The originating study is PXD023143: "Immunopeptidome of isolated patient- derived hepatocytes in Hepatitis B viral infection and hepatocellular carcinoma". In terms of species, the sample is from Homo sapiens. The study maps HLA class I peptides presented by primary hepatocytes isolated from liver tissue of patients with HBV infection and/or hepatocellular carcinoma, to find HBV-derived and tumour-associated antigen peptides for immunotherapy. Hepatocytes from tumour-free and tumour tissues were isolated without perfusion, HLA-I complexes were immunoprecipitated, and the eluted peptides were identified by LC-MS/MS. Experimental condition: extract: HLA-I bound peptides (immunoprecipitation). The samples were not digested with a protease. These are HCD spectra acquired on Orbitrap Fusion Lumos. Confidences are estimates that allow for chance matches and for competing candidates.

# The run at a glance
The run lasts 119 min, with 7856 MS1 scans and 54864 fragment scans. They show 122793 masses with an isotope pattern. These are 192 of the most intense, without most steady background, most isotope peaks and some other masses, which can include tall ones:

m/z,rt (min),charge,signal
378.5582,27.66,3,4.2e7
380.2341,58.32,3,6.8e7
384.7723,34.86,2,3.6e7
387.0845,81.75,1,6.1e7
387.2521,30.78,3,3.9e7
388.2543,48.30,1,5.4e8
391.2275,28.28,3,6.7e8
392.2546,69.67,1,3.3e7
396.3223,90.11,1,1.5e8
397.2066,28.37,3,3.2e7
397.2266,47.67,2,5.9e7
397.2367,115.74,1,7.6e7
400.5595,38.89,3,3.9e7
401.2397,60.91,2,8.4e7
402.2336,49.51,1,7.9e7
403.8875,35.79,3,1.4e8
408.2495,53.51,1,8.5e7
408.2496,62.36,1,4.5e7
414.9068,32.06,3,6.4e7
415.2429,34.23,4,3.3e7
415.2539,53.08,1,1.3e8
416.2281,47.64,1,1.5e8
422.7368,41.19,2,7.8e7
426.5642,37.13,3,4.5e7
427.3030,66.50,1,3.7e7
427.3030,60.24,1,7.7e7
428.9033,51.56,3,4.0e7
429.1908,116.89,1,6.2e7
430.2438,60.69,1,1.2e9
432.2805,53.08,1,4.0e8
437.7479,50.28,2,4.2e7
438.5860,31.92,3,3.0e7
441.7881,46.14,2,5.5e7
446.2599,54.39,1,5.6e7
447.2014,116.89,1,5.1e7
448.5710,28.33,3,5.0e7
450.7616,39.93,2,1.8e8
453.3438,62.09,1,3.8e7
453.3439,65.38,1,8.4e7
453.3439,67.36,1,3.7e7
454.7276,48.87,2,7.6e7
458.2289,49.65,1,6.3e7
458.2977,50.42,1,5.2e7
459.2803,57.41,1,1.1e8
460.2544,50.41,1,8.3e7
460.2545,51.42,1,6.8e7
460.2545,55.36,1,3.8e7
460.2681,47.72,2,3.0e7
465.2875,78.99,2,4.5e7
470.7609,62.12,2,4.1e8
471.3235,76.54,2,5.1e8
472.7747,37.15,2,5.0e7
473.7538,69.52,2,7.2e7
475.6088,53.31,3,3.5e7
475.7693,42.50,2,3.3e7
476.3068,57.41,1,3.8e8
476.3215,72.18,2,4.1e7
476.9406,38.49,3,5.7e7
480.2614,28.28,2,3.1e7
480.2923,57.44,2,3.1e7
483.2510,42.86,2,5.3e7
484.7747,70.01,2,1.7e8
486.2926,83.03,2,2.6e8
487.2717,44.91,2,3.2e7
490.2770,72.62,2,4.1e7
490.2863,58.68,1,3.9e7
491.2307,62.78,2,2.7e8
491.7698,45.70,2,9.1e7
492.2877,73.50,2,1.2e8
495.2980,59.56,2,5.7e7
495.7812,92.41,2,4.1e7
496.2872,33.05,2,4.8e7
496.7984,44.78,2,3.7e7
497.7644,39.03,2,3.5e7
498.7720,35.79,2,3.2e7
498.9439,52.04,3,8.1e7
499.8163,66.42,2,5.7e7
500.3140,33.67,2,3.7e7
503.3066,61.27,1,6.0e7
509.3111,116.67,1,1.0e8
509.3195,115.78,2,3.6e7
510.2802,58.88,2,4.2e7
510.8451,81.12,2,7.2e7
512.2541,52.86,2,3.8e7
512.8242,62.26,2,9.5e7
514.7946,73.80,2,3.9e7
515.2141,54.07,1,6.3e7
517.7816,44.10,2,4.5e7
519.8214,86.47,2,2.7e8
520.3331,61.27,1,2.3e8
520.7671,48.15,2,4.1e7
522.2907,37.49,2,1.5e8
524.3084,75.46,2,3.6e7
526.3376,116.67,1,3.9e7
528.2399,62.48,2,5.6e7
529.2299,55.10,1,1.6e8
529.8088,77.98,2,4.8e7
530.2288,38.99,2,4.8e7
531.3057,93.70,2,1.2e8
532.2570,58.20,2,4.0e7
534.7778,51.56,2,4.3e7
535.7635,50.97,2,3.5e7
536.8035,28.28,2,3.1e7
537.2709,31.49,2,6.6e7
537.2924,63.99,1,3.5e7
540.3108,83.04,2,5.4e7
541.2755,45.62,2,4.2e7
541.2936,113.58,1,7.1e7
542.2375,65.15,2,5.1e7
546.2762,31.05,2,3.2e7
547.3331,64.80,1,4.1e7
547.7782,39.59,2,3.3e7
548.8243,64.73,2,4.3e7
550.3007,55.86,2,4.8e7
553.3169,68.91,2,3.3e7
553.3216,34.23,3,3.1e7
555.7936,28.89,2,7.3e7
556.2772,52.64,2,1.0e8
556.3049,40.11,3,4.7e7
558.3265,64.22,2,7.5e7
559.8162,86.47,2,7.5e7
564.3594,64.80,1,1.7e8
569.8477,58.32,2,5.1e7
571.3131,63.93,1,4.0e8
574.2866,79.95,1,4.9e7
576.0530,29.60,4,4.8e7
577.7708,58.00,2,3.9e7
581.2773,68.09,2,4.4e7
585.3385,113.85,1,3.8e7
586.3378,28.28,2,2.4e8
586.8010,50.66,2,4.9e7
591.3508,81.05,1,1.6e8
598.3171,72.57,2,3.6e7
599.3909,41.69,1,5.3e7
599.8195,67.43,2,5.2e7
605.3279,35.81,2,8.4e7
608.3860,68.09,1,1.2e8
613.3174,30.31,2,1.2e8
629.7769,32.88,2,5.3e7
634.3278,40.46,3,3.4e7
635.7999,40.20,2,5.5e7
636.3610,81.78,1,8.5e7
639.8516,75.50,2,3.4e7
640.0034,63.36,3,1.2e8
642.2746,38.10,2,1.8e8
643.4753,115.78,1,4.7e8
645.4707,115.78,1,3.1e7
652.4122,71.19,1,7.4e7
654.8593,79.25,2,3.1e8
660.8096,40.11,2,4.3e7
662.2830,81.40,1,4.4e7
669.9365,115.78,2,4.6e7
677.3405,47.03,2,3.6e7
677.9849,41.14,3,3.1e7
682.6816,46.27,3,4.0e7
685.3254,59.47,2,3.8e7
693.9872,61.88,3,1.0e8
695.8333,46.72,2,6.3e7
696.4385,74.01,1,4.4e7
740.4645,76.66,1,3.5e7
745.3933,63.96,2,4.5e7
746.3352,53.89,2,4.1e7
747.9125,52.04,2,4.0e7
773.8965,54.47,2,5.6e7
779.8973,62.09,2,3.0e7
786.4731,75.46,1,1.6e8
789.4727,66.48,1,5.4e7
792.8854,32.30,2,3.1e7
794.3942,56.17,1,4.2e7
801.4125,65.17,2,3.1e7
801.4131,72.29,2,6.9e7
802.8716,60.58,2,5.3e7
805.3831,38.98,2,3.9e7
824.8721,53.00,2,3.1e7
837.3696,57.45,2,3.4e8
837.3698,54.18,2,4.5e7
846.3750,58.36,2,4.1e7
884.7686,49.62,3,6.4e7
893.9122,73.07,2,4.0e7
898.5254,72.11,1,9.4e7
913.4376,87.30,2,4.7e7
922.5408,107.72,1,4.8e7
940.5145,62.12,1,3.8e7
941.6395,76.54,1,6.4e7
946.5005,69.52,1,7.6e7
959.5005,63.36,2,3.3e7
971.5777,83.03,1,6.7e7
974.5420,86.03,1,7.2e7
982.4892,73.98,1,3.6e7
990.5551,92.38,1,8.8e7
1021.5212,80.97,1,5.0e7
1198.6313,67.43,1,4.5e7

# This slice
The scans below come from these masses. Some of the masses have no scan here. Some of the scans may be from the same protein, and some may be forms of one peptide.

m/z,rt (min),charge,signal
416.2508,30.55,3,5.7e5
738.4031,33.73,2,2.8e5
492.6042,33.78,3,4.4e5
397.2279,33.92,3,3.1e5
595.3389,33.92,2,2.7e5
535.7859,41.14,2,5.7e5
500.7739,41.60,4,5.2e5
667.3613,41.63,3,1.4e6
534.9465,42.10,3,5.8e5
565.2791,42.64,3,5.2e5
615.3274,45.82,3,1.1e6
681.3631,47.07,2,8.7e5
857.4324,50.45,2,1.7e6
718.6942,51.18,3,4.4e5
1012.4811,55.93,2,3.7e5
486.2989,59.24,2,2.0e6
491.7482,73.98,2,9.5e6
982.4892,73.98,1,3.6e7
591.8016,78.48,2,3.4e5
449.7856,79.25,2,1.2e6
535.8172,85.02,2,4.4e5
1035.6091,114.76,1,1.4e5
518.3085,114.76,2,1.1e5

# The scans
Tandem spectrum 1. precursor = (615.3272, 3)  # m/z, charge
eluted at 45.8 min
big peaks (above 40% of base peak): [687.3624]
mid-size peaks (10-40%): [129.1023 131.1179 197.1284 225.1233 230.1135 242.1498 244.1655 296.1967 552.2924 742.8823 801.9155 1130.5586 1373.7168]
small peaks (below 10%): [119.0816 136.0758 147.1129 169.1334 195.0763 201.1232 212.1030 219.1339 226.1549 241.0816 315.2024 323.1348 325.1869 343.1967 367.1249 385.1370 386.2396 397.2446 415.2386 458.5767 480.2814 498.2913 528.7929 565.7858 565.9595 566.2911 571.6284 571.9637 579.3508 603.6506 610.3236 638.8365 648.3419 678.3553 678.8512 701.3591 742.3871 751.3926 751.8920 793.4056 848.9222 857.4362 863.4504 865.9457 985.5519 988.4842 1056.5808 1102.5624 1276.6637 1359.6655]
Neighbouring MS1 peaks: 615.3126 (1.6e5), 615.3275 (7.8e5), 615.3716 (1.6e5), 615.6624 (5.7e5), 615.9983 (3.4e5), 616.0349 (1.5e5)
Fragment annotation: 147.1129 is y(1)+, 244.1655 is y(2)+, 315.2024 is y(3)+, 386.2396 is y(4)+, 1056.5808 is y(10)+, 528.7929 is y(10)++, 610.3236 is y(11)++, 1276.6637 is y(12)+, 638.8365 is y(12)++, 1373.7168 is y(13)+, 687.3624 is y(13)++, 751.3926 is y(14)++, 801.9155 is y(15)++, 865.9457 is y(16)++, 242.1498 is b(2)+, 343.1967 is b(3)+, 129.1023 is y(1)-H2O+, 226.1549 is y(2)-H2O+, 678.3553 is y(13)-H2O++, 678.8512 is y(13)-NH3++, 742.3871 is y(14)-H2O++, 742.8823 is y(14)-NH3++, 793.4056 is y(15)-NH3++, 857.4362 is y(16)-NH3++, 225.1233 is b(2)-NH3+, 325.1869 is b(3)-H2O+, 212.1030 is QT-H2O internal, 230.1135 is QT internal, 136.0758 is immonium Y, 751.8920 is y(14)++ M+1
Plausible peptides:
1. IQTQPGYANTLRDAAPK, very strong, 99%
From: Solute carrier family 25 member 3 (SLC25A3, Q00325)

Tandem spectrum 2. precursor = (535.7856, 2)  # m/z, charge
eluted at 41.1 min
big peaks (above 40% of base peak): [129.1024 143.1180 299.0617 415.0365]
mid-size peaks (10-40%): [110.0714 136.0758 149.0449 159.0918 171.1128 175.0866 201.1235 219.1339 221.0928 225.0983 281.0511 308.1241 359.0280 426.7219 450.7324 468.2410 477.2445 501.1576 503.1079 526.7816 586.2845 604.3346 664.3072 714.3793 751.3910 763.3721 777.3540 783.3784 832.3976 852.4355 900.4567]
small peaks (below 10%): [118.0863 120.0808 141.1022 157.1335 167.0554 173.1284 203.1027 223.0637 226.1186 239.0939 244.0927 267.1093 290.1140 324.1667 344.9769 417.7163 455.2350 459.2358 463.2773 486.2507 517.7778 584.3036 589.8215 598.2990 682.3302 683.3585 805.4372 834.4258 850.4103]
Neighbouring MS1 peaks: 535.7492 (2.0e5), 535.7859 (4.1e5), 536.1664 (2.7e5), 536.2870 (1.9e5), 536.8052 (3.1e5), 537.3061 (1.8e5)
Fragment annotation: 118.0863 is y(1)+, 219.1339 is y(2)+, 586.2845 is y(5)+, 714.3793 is y(6)+, 900.4567 is y(7)+, 450.7324 is y(7)++, 171.1128 is b(2)+, 751.3910 is b(6)+, 852.4355 is b(7)+, 426.7219 is b(7)++, 477.2445 is b(8)++, 201.1235 is y(2)-H2O+, 604.3346 is b(5)-H2O+, 834.4258 is b(7)-H2O+, 417.7163 is b(7)-H2O++, 468.2410 is b(8)-H2O++, 143.1180 is a(2)+, 526.7816 is precursor-H2O++, 110.0714 is immonium H, 159.0918 is immonium W
Plausible peptides:
1. GLWKHETTV, very strong, 99%
From: Adhesion G protein-coupled receptor A3 (ADGRA3, Q8IWK6)

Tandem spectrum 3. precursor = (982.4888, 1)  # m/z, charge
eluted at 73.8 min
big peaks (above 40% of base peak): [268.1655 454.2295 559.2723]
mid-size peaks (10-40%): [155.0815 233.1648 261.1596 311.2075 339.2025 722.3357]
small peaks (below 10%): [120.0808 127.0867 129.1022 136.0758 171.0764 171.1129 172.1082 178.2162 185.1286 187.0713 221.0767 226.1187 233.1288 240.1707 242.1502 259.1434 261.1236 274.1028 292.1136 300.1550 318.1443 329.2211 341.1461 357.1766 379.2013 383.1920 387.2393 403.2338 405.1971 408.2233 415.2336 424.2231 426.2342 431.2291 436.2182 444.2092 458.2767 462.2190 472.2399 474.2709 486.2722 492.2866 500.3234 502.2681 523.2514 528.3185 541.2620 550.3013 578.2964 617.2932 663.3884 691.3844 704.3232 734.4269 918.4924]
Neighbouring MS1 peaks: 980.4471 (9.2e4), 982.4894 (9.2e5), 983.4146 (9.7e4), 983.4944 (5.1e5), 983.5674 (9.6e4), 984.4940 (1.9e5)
Fragment annotation: 221.0767 is y(2)+, 292.1136 is y(3)+, 405.1971 is y(4)+, 462.2190 is y(5)+, 559.2723 is y(6)+, 722.3357 is y(7)+, 261.1596 is b(2)+, 424.2231 is b(3)+, 578.2964 is b(5)+, 691.3844 is b(6)+, 274.1028 is y(3)-H2O+, 444.2092 is y(5)-H2O+, 541.2620 is y(6)-H2O+, 704.3232 is y(7)-H2O+, 233.1648 is a(2)+, 550.3013 is a(5)+, 663.3884 is a(6)+, 242.1502 is GLA internal, 268.1655 is PGL internal, 300.1550 is LAD internal, 318.1443 is YPG internal, 339.2025 is PGLA internal, 357.1766 is GLAD internal, 431.2291 is LYPG internal, 454.2295 is PGLAD internal, 120.0808 is immonium F, 136.0758 is immonium Y
Plausible peptides:
1. FLYPGLADS, very strong, 99%
From: Complement C2 (C2, P06681)

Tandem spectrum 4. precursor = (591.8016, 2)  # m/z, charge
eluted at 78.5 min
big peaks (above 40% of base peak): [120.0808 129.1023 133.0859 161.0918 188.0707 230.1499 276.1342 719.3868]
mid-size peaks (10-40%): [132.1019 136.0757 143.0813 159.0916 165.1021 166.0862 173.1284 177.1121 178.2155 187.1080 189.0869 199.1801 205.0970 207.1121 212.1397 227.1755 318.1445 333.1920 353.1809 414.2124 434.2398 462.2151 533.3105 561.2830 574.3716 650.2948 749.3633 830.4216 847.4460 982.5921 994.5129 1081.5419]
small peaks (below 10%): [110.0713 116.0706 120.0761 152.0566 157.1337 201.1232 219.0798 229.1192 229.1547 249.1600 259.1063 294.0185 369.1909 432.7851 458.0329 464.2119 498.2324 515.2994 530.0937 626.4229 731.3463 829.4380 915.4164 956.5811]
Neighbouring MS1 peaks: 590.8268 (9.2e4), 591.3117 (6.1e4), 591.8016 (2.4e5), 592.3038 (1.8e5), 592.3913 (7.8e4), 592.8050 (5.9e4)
Fragment annotation: 205.0970 is y(1)+, 333.1920 is y(2)+, 434.2398 is y(3)+, 533.3105 is y(4)+, 719.3868 is y(5)+, 847.4460 is y(6)+, 994.5129 is y(7)+, 1081.5419 is y(8)+, 189.0869 is b(2)+, 464.2119 is b(4)+, 650.2948 is b(5)+, 749.3633 is b(6)+, 515.2994 is y(4)-H2O+, 829.4380 is y(6)-H2O+, 830.4216 is y(6)-NH3+, 318.1445 is b(3)-H2O+, 731.3463 is b(6)-H2O+, 161.0918 is a(2)+, 173.1284 is VT-CO internal, 201.1232 is VT internal, 212.1397 is TK-H2O internal, 230.1499 is TK internal, 276.1342 is FQ internal, 414.2124 is QWV internal, 462.2151 is FQW internal, 561.2830 is FQWV internal, 120.0808 is immonium F, 159.0916 is immonium W
Plausible peptides:
1. TSFQWVTKW, very strong, 99%
From: Serine/threonine-protein kinase PLK2 (PLK2, Q9NYY3)

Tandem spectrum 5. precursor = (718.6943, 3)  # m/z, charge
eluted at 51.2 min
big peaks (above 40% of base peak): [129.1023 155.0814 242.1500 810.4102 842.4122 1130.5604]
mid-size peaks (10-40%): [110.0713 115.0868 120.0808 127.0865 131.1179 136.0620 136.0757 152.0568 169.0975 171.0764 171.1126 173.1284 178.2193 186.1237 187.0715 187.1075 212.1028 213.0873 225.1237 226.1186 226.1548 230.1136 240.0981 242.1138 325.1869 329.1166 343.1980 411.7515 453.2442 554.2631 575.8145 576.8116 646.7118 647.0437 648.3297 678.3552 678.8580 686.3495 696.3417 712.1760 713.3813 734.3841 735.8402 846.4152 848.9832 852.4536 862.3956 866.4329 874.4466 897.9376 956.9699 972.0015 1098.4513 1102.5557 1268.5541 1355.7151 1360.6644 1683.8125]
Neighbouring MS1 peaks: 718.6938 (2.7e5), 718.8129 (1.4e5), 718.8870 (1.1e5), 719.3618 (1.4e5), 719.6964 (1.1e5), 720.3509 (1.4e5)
Relative to scan 1, this peptide measures about 310.10 Da heavier. Recurring here: scan 1's b(2)+ and b(3)+. Moved by the same mass, divided by the ion's charge: scan 1's y(2)+ to 554.2631 (y(4)+ here), y(4)+ to 696.3417 (y(6)+ here), y(13)+ to 1683.8125 (y(15)+ here), y(13)++ to 842.4122 (y(15)++ here), y(15)++ to 956.9699 (y(17)++ here).
Fragment annotation: 329.1166 is y(2)+, 554.2631 is y(4)+, 696.3417 is y(6)+, 648.3297 is y(11)++, 1683.8125 is y(15)+, 842.4122 is y(15)++, 956.9699 is y(17)++, 242.1500 is b(2)+, 343.1980 is b(3)+, 810.4102 is y(15)-CH4SO++, 897.9376 is y(16)-NH3++, 225.1237 is b(2)-NH3+, 325.1869 is b(3)-H2O+, 453.2442 is b(4)-H2O+, 136.0757 is immonium Y
Plausible peptides:
1. IQTQPGYANTLRDAAPKM[+15.9949]Y, strong, 90%
From: Solute carrier family 25 member 3 (SLC25A3, Q00325)

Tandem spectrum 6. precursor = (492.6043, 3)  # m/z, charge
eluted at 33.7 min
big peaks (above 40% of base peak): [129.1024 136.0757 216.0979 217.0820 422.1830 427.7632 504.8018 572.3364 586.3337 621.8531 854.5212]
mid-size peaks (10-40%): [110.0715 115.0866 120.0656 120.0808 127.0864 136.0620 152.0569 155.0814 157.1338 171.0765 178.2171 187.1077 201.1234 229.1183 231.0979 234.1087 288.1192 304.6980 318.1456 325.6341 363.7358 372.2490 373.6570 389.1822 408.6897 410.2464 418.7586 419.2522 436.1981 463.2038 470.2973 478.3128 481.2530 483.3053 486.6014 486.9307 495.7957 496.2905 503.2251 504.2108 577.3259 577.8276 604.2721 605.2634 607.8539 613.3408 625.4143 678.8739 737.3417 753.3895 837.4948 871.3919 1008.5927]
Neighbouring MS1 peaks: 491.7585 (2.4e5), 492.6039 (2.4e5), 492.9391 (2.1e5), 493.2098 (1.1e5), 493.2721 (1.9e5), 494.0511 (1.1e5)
Fragment annotation: 120.0656 is y(1)+, 234.1087 is y(2)+, 625.4143 is b(5)+, 363.7358 is b(6)++, 854.5212 is b(7)+, 427.7632 is b(7)++, 1008.5927 is b(9)+, 504.8018 is b(9)++, 586.3337 is b(10)++, 621.8531 is b(11)++, 678.8739 is b(12)++, 216.0979 is y(2)-H2O+, 217.0820 is y(2)-NH3+, 288.1192 is y(3)-NH3+, 604.2721 is y(6)-H2O+, 605.2634 is y(6)-NH3+, 304.6980 is b(5)-NH3++, 837.4948 is b(7)-NH3+, 418.7586 is b(7)-H2O++, 419.2522 is b(7)-NH3++, 495.7957 is b(9)-H2O++, 496.2905 is b(9)-NH3++, 577.3259 is b(10)-H2O++, 613.3408 is b(11)-NH3++, 486.6014 is precursor-H2O+++, 486.9307 is precursor-NH3+++, 127.0864 is PG-CO internal, 155.0814 is PG internal, 318.1456 is PGY internal, 389.1822 is PGYA internal, 503.2251 is PGYAN internal, 136.0757 is immonium Y, 577.8276 is b(10)-H2O++ M+1
Plausible peptides:
1. KVRIQTQPGYANT, very strong, 99%
From: Solute carrier family 25 member 3 (SLC25A3, Q00325)

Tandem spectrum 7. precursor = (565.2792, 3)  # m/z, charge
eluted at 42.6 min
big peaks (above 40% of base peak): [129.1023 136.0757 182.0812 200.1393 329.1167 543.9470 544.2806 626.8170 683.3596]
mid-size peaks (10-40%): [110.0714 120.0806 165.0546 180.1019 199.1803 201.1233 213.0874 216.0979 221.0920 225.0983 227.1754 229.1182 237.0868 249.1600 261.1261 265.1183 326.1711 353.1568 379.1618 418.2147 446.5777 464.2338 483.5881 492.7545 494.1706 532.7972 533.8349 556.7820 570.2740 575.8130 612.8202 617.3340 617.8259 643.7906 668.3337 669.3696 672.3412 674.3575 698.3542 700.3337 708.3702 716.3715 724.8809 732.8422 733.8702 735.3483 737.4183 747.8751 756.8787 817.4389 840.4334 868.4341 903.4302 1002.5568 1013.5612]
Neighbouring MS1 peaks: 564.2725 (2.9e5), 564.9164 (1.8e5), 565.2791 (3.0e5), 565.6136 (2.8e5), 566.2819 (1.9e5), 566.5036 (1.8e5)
Fragment annotation: 182.0812 is y(1)+, 329.1167 is y(2)+, 216.0979 is b(2)+, 353.1568 is b(3)+, 840.4334 is b(8)+, 464.2338 is b(9)++, 570.2740 is b(11)++, 626.8170 is b(12)++, 683.3596 is b(13)++, 756.8787 is b(14)++, 265.1183 is y(2)-CH4SO+, 674.3575 is b(13)-H2O++, 747.8751 is b(14)-H2O++, 543.9470 is precursor-CH4SO+++, 326.1711 is PDL internal, 110.0714 is immonium H, 136.0757 is immonium Y, 544.2806 is precursor-CH4SO+++ M+1
Plausible peptides:
1. SQHSKGSKSPDLLM[+15.9949]Y, very strong, 99%
From: Alpha-ketoglutarate dehydrogenase component 4 (KGD4, P82909)

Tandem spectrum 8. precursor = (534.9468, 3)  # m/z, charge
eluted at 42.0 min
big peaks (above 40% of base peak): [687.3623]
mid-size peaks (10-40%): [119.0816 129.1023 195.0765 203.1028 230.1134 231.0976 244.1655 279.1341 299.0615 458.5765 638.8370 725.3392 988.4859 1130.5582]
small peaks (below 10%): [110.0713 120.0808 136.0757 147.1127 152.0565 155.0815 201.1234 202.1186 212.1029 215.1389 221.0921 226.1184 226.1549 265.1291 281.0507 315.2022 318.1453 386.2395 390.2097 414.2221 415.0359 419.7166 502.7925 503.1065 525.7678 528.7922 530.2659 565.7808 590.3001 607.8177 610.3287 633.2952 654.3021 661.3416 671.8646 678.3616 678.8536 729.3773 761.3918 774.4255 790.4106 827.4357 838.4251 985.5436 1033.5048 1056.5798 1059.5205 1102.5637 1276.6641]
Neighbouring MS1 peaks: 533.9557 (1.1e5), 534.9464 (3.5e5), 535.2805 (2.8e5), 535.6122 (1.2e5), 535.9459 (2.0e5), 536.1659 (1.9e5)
Compared with scan 1, the neutral mass is about 241.14 Da lighter. Recurring here: that scan's y(3)+, y(4)+, y(10)+, y(10)++, y(11)++, y(12)+, y(12)++ and y(13)++.
Fragment annotation: 147.1127 is y(1)+, 244.1655 is y(2)+, 315.2022 is y(3)+, 386.2395 is y(4)+, 985.5436 is y(9)+, 1056.5798 is y(10)+, 528.7922 is y(10)++, 610.3287 is y(11)++, 1276.6641 is y(12)+, 638.8370 is y(12)++, 687.3623 is y(13)++, 458.5765 is y(13)+++, 230.1134 is b(2)+, 1102.5637 is b(10)+, 129.1023 is y(1)-H2O+, 226.1549 is y(2)-H2O+, 678.3616 is y(13)-H2O++, 678.8536 is y(13)-NH3++, 212.1029 is b(2)-H2O+, 202.1186 is a(2)+, 318.1453 is PGY internal, 136.0757 is immonium Y
Plausible peptides:
1. TQPGYANTLRDAAPK, very strong, 99%
From: Solute carrier family 25 member 3 (SLC25A3, Q00325)

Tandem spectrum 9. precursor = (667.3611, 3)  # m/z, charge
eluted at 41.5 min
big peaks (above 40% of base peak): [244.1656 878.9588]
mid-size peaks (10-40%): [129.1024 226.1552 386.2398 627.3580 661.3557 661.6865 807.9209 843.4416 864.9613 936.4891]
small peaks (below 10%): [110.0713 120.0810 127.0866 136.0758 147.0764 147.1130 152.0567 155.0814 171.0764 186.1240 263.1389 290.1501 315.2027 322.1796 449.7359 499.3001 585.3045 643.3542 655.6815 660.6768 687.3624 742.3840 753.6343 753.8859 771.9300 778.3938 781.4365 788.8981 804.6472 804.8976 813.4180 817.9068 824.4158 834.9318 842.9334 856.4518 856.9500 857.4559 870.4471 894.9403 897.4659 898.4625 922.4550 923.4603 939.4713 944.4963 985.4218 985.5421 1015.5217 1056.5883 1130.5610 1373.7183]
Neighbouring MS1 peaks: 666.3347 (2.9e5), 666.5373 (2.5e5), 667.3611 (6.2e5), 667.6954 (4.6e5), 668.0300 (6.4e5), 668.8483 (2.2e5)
Against scan 1, the neutral mass is about 156.10 Da heavier. Recurring here: that scan's y(1)+, y(2)+, y(3)+, y(4)+, y(10)+, y(13)+ and y(13)++. Shifted by that mass: that scan's b(3)+ to 499.3001 (b(4)+ here).
Fragment annotation: 147.1130 is y(1)+, 244.1656 is y(2)+, 315.2027 is y(3)+, 386.2398 is y(4)+, 985.5421 is y(9)+, 1056.5883 is y(10)+, 1373.7183 is y(13)+, 687.3624 is y(13)++, 499.3001 is b(4)+, 627.3580 is b(5)+, 781.4365 is b(7)+, 944.4963 is b(8)+, 807.9209 is b(14)++, 843.4416 is b(15)++, 878.9588 is b(16)++, 129.1024 is y(1)-H2O+, 226.1552 is y(2)-H2O+, 742.3840 is y(14)-H2O++, 127.0866 is b(2)-NH3++, 834.9318 is b(15)-NH3++, 870.4471 is b(16)-NH3++, 661.3557 is precursor-H2O+++, 661.6865 is precursor-NH3+++, 155.0814 is PG internal, 136.0758 is immonium Y
Plausible peptides:
1. RIQTQPGYANTLRDAAPK, very strong, 99%
From: Solute carrier family 25 member 3 (SLC25A3, Q00325)

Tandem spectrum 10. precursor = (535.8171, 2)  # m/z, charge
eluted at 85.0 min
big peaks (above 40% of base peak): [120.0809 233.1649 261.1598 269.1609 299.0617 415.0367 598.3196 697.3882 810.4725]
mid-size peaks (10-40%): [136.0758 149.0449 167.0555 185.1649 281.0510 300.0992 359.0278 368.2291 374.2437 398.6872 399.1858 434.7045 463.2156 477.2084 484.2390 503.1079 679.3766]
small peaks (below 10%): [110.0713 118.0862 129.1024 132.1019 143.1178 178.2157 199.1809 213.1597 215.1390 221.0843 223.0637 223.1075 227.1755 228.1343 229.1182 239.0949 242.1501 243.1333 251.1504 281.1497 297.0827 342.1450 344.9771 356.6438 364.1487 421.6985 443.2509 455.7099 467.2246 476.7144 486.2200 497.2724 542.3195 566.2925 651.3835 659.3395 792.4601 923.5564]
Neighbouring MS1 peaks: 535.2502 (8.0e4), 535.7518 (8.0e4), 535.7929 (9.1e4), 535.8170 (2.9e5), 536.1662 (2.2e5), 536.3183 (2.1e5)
Fragment annotation: 132.1019 is y(1)+, 269.1609 is y(2)+, 368.2291 is y(3)+, 497.2724 is y(4)+, 598.3196 is y(5)+, 697.3882 is y(6)+, 810.4725 is y(7)+, 923.5564 is y(8)+, 261.1598 is b(2)+, 374.2437 is b(3)+, 251.1504 is y(2)-H2O+, 679.3766 is y(6)-H2O+, 792.4601 is y(7)-H2O+, 233.1649 is a(2)+, 185.1649 is LV-CO internal, 199.1809 is LL-CO internal, 213.1597 is LV internal, 227.1755 is LL internal, 229.1182 is EV internal, 443.2509 is LVTE internal, 467.2246 is TEVH internal, 110.0713 is immonium H, 120.0809 is immonium F
Plausible peptides:
1. FLLVTEVHL, very strong, 99%
From: Nucleotide-binding oligomerization domain-containing protein 1 (NOD1, Q9Y239)

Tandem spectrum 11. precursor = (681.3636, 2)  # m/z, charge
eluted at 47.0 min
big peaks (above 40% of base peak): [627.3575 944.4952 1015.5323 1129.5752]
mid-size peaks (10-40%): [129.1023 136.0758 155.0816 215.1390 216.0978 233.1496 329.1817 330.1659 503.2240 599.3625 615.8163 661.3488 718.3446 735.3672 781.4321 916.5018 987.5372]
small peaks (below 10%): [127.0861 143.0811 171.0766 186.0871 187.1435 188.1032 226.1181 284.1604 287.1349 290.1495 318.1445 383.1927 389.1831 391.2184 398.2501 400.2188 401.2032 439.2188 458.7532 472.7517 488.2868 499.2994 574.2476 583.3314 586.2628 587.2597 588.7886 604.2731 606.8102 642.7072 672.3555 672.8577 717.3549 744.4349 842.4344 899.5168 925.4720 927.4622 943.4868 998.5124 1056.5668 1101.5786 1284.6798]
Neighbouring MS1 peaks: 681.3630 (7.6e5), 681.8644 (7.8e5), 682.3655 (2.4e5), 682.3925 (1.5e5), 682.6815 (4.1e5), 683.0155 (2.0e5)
Relative to scan 9, the neutral mass is about 638.35 Da lighter. The peaks in common include that scan's b(4)+, b(5)+, b(7)+ and b(8)+. Moved by the same mass: that scan's y(13)+ to 735.3672 (y(7)+ here).
Fragment annotation: 233.1496 is y(2)+, 735.3672 is y(7)+, 398.2501 is b(3)+, 499.2994 is b(4)+, 627.3575 is b(5)+, 781.4321 is b(7)+, 391.2184 is b(7)++, 944.4952 is b(8)+, 472.7517 is b(8)++, 1015.5323 is b(9)+, 1129.5752 is b(10)+, 615.8163 is b(11)++, 215.1390 is y(2)-H2O+, 329.1817 is y(3)-H2O+, 330.1659 is y(3)-NH3+, 400.2188 is y(4)-H2O+, 401.2032 is y(4)-NH3+, 717.3549 is y(7)-H2O+, 718.3446 is y(7)-NH3+, 927.4622 is b(8)-NH3+, 998.5124 is b(9)-NH3+, 606.8102 is b(11)-H2O++, 599.3625 is a(5)+, 916.5018 is a(8)+, 987.5372 is a(9)+, 1101.5786 is a(10)+, 672.3555 is precursor-H2O++, 127.0861 is PG-CO internal, 155.0816 is PG internal, 186.0871 is AN internal, 188.1032 is NT-CO internal, 216.0978 is NT internal, 226.1181 is QP internal, 287.1349 is ANT internal, 318.1445 is PGY internal, 389.1831 is PGYA internal, 503.2240 is PGYAN internal, 604.2731 is PGYANT internal, 136.0758 is immonium Y, 672.8577 is precursor-H2O++ M+1
Plausible peptides:
1. RIQTQPGYANTL, very strong, 99%
From: Solute carrier family 25 member 3 (SLC25A3, Q00325)

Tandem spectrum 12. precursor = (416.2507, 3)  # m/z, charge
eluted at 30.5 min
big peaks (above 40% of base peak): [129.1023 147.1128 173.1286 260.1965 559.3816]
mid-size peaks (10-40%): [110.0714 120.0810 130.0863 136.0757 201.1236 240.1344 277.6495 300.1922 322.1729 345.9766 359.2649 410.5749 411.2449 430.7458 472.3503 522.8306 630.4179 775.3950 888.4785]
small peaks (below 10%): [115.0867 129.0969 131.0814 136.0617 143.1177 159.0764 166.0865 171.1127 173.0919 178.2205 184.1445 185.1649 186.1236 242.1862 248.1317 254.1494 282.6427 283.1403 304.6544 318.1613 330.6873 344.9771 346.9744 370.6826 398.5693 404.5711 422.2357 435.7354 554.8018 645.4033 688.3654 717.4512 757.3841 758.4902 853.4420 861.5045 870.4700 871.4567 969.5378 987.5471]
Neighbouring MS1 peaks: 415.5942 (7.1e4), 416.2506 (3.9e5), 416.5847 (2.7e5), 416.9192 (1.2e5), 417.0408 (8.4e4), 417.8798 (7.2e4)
Fragment annotation: 147.1128 is y(1)+, 260.1965 is y(2)+, 359.2649 is y(3)+, 472.3503 is y(4)+, 559.3816 is y(5)+, 630.4179 is y(6)+, 717.4512 is y(7)+, 861.5045 is y(9)+, 688.3654 is b(7)+, 775.3950 is b(8)+, 888.4785 is b(9)+, 987.5471 is b(10)+, 129.1023 is y(1)-H2O+, 130.0863 is y(1)-NH3+, 242.1862 is y(2)-H2O+, 240.1344 is b(2)-H2O+, 757.3841 is b(8)-H2O+, 870.4700 is b(9)-H2O+, 871.4567 is b(9)-NH3+, 435.7354 is b(9)-H2O++, 969.5378 is b(10)-H2O+, 410.5749 is precursor-NH3+++, 300.1922 is SLV internal
Plausible peptides:
1. KEKGSSASLVLK, very strong, 99%
From: Solute carrier family 25 member 3 (SLC25A3, Q00325)

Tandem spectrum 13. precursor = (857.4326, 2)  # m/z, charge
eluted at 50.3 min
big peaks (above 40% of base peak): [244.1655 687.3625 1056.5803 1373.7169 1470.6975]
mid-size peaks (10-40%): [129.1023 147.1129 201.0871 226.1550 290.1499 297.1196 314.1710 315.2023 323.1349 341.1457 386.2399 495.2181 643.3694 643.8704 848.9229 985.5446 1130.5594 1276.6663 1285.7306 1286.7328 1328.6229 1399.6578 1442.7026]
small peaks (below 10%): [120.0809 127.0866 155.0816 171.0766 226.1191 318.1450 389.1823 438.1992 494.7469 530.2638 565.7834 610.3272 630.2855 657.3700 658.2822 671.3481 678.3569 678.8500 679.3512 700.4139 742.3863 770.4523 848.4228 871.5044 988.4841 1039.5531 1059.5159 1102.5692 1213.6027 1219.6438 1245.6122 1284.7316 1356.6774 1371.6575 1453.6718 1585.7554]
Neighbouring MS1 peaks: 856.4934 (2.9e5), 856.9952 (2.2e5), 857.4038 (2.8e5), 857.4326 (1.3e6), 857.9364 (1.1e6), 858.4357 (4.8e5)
Against scan 8, the neutral mass is about 111.03 Da heavier. The peaks in common include scan 8's y(2)+, y(3)+, y(4)+, y(9)+, y(10)+, y(11)++, y(12)+ and y(13)++. Moved by the same mass: that scan's b(2)+ to 341.1457 (b(3)+ here), b(10)+ to 1213.6027 (b(11)+ here).
Fragment annotation: 147.1129 is y(1)+, 244.1655 is y(2)+, 315.2023 is y(3)+, 386.2399 is y(4)+, 657.3700 is y(6)+, 770.4523 is y(7)+, 871.5044 is y(8)+, 985.5446 is y(9)+, 1056.5803 is y(10)+, 1219.6438 is y(11)+, 610.3272 is y(11)++, 1276.6663 is y(12)+, 1373.7169 is y(13)+, 687.3625 is y(13)++, 341.1457 is b(3)+, 438.1992 is b(4)+, 495.2181 is b(5)+, 658.2822 is b(6)+, 1213.6027 is b(11)+, 1328.6229 is b(12)+, 1399.6578 is b(13)+, 1470.6975 is b(14)+, 129.1023 is y(1)-H2O+, 226.1550 is y(2)-H2O+, 1039.5531 is y(10)-NH3+, 678.3569 is y(13)-H2O++, 678.8500 is y(13)-NH3++, 742.3863 is y(14)-H2O++, 323.1349 is b(3)-H2O+, 1453.6718 is b(14)-NH3+, 630.2855 is a(6)+, 1371.6575 is a(13)+, 1442.7026 is a(14)+, 848.4228 is precursor-H2O++, 848.9229 is precursor-NH3++, 127.0866 is PG-CO internal, 155.0816 is PG internal, 226.1191 is QP internal, 318.1450 is PGY internal, 389.1823 is PGYA internal, 679.3512 is y(13)-NH3++ M+1
Plausible peptides:
1. [-17.0265]-QTQPGYANTLRDAAPK, very strong, 99%
From: Solute carrier family 25 member 3 (SLC25A3, Q00325)

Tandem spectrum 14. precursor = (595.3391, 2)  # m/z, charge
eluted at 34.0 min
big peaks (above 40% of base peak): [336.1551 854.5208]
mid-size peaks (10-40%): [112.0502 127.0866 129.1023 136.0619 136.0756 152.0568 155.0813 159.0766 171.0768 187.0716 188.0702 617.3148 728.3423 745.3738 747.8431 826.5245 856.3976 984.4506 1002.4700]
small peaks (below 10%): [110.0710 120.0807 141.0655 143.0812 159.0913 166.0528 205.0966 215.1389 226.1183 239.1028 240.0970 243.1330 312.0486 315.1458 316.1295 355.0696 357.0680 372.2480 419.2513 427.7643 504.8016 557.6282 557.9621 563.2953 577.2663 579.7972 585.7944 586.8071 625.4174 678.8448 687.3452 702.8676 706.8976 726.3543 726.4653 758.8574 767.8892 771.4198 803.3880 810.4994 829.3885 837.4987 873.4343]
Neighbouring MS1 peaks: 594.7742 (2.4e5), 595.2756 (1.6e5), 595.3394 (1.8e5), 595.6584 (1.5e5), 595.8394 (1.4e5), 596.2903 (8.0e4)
Against scan 6, the neutral mass is about 286.13 Da lighter. Shared peaks include scan 6's b(5)+, b(7)+, b(7)++ and b(9)++.
Fragment annotation: 239.1028 is y(2)+, 336.1551 is y(3)+, 625.4174 is b(5)+, 726.4653 is b(6)+, 854.5208 is b(7)+, 427.7643 is b(7)++, 504.8016 is b(9)++, 837.4987 is b(7)-NH3+, 419.2513 is b(7)-NH3++, 826.5245 is a(7)+, 136.0756 is immonium Y
Plausible peptides:
1. KVRIQTQPGY, strong, 95%
From: Solute carrier family 25 member 3 (SLC25A3, Q00325)
Probable second peptide in the scan: GEEQQRQQW/2 at m/z 594.77, with 187.0716 is b(2)+, 205.0966 is y(1)+, 617.3148 is y(4)+, 745.3738 is y(5)+, 856.3976 is b(7)+, 873.4343 is y(6)+, 984.4506 is b(8)+, 1002.4700 is y(7)+

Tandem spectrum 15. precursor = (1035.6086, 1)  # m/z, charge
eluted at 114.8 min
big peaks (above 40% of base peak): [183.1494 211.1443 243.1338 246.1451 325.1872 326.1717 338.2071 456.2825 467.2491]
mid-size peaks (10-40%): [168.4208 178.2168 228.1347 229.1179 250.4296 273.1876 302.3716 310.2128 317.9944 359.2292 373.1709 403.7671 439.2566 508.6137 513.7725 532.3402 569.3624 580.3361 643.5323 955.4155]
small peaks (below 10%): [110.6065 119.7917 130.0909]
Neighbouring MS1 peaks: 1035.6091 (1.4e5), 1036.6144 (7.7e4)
Fragment annotation: 246.1451 is y(2)+, 359.2292 is y(3)+, 456.2825 is y(4)+, 569.3624 is y(5)+, 338.2071 is b(3)+, 467.2491 is b(4)+, 580.3361 is b(5)+, 228.1347 is y(2)-H2O+, 439.2566 is y(4)-NH3+, 310.2128 is a(3)+, 183.1494 is LP-CO internal, 211.1443 is LP internal, 243.1338 is LE internal, 325.1872 is PLN internal
Plausible peptides:
1. [-17.0265]-QLLELPLNL, very strong, 99%
From: E1A-binding protein p400 (EP400, Q96L91)

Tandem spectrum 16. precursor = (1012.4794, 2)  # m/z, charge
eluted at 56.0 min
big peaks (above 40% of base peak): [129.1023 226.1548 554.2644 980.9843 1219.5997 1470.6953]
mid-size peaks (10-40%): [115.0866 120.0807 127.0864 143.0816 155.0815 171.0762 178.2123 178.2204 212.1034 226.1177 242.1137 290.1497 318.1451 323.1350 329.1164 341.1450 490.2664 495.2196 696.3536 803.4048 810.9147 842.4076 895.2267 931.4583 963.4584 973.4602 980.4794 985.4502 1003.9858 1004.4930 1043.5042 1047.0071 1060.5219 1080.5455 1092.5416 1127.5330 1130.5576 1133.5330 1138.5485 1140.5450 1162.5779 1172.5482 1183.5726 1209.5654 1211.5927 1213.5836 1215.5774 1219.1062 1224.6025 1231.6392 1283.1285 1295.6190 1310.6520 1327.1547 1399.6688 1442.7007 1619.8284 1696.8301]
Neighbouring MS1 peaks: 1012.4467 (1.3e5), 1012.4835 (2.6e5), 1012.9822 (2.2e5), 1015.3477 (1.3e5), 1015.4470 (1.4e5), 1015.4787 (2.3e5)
Relative to scan 5, this peptide measures about 130.12 Da lighter. Shared peaks include scan 5's y(2)+, y(4)+ and y(15)++.
Fragment annotation: 329.1164 is y(2)+, 554.2644 is y(4)+, 1080.5455 is y(9)+, 1295.6190 is y(11)+, 842.4076 is y(15)++, 341.1450 is b(3)+, 495.2196 is b(5)+, 1213.5836 is b(11)+, 1399.6688 is b(13)+, 1470.6953 is b(14)+, 490.2664 is y(4)-CH4SO+, 1231.6392 is y(11)-CH4SO+, 323.1350 is b(3)-H2O+, 1442.7007 is a(14)+, 980.4794 is precursor-CH4SO++, 318.1451 is PGY internal, 980.9843 is precursor-CH4SO++ M+1
Plausible peptides:
1. [-17.0265]-QTQPGYANTLRDAAPKM[+15.9949]Y, strong, 90%
From: Solute carrier family 25 member 3 (SLC25A3, Q00325)

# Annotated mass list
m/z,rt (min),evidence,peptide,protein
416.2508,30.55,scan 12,KEKGSSASLVLK,SLC25A3
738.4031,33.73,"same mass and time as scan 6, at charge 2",KVRIQTQPGYANT,SLC25A3
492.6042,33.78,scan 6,KVRIQTQPGYANT,SLC25A3
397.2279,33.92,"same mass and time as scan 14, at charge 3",KVRIQTQPGY,SLC25A3
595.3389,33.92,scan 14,KVRIQTQPGY,SLC25A3
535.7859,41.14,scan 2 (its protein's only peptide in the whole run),GLWKHETTV,ADGRA3 (rests on one peptide)
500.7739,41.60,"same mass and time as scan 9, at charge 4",RIQTQPGYANTLRDAAPK,SLC25A3
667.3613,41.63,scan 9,RIQTQPGYANTLRDAAPK,SLC25A3
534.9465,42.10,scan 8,TQPGYANTLRDAAPK,SLC25A3
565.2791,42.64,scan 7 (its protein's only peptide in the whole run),SQHSKGSKSPDLLM[+15.9949]Y,KGD4 (rests on one peptide)
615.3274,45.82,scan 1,IQTQPGYANTLRDAAPK,SLC25A3
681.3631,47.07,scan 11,RIQTQPGYANTL,SLC25A3
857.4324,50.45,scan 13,[-17.0265]-QTQPGYANTLRDAAPK,SLC25A3
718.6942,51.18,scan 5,IQTQPGYANTLRDAAPKM[+15.9949]Y,SLC25A3
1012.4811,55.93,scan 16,[-17.0265]-QTQPGYANTLRDAAPKM[+15.9949]Y,SLC25A3
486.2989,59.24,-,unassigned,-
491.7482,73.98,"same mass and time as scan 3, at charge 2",FLYPGLADS,C2
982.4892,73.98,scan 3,FLYPGLADS,C2
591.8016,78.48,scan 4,TSFQWVTKW,PLK2
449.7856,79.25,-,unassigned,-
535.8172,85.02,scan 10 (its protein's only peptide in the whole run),FLLVTEVHL,NOD1 (rests on one peptide)
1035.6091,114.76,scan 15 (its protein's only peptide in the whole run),[-17.0265]-QLLELPLNL,EP400 (rests on one peptide)
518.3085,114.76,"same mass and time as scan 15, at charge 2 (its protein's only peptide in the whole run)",[-17.0265]-QLLELPLNL,EP400 (rests on one peptide)

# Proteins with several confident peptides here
- Scans 1, 5, 6, 8, 9, 11, 12, 13, 14 and 16: 10 peptides of Solute carrier family 25 member 3 (SLC25A3, Q00325). These scans cover residues 187-208 and 293-304 of its 362 residues.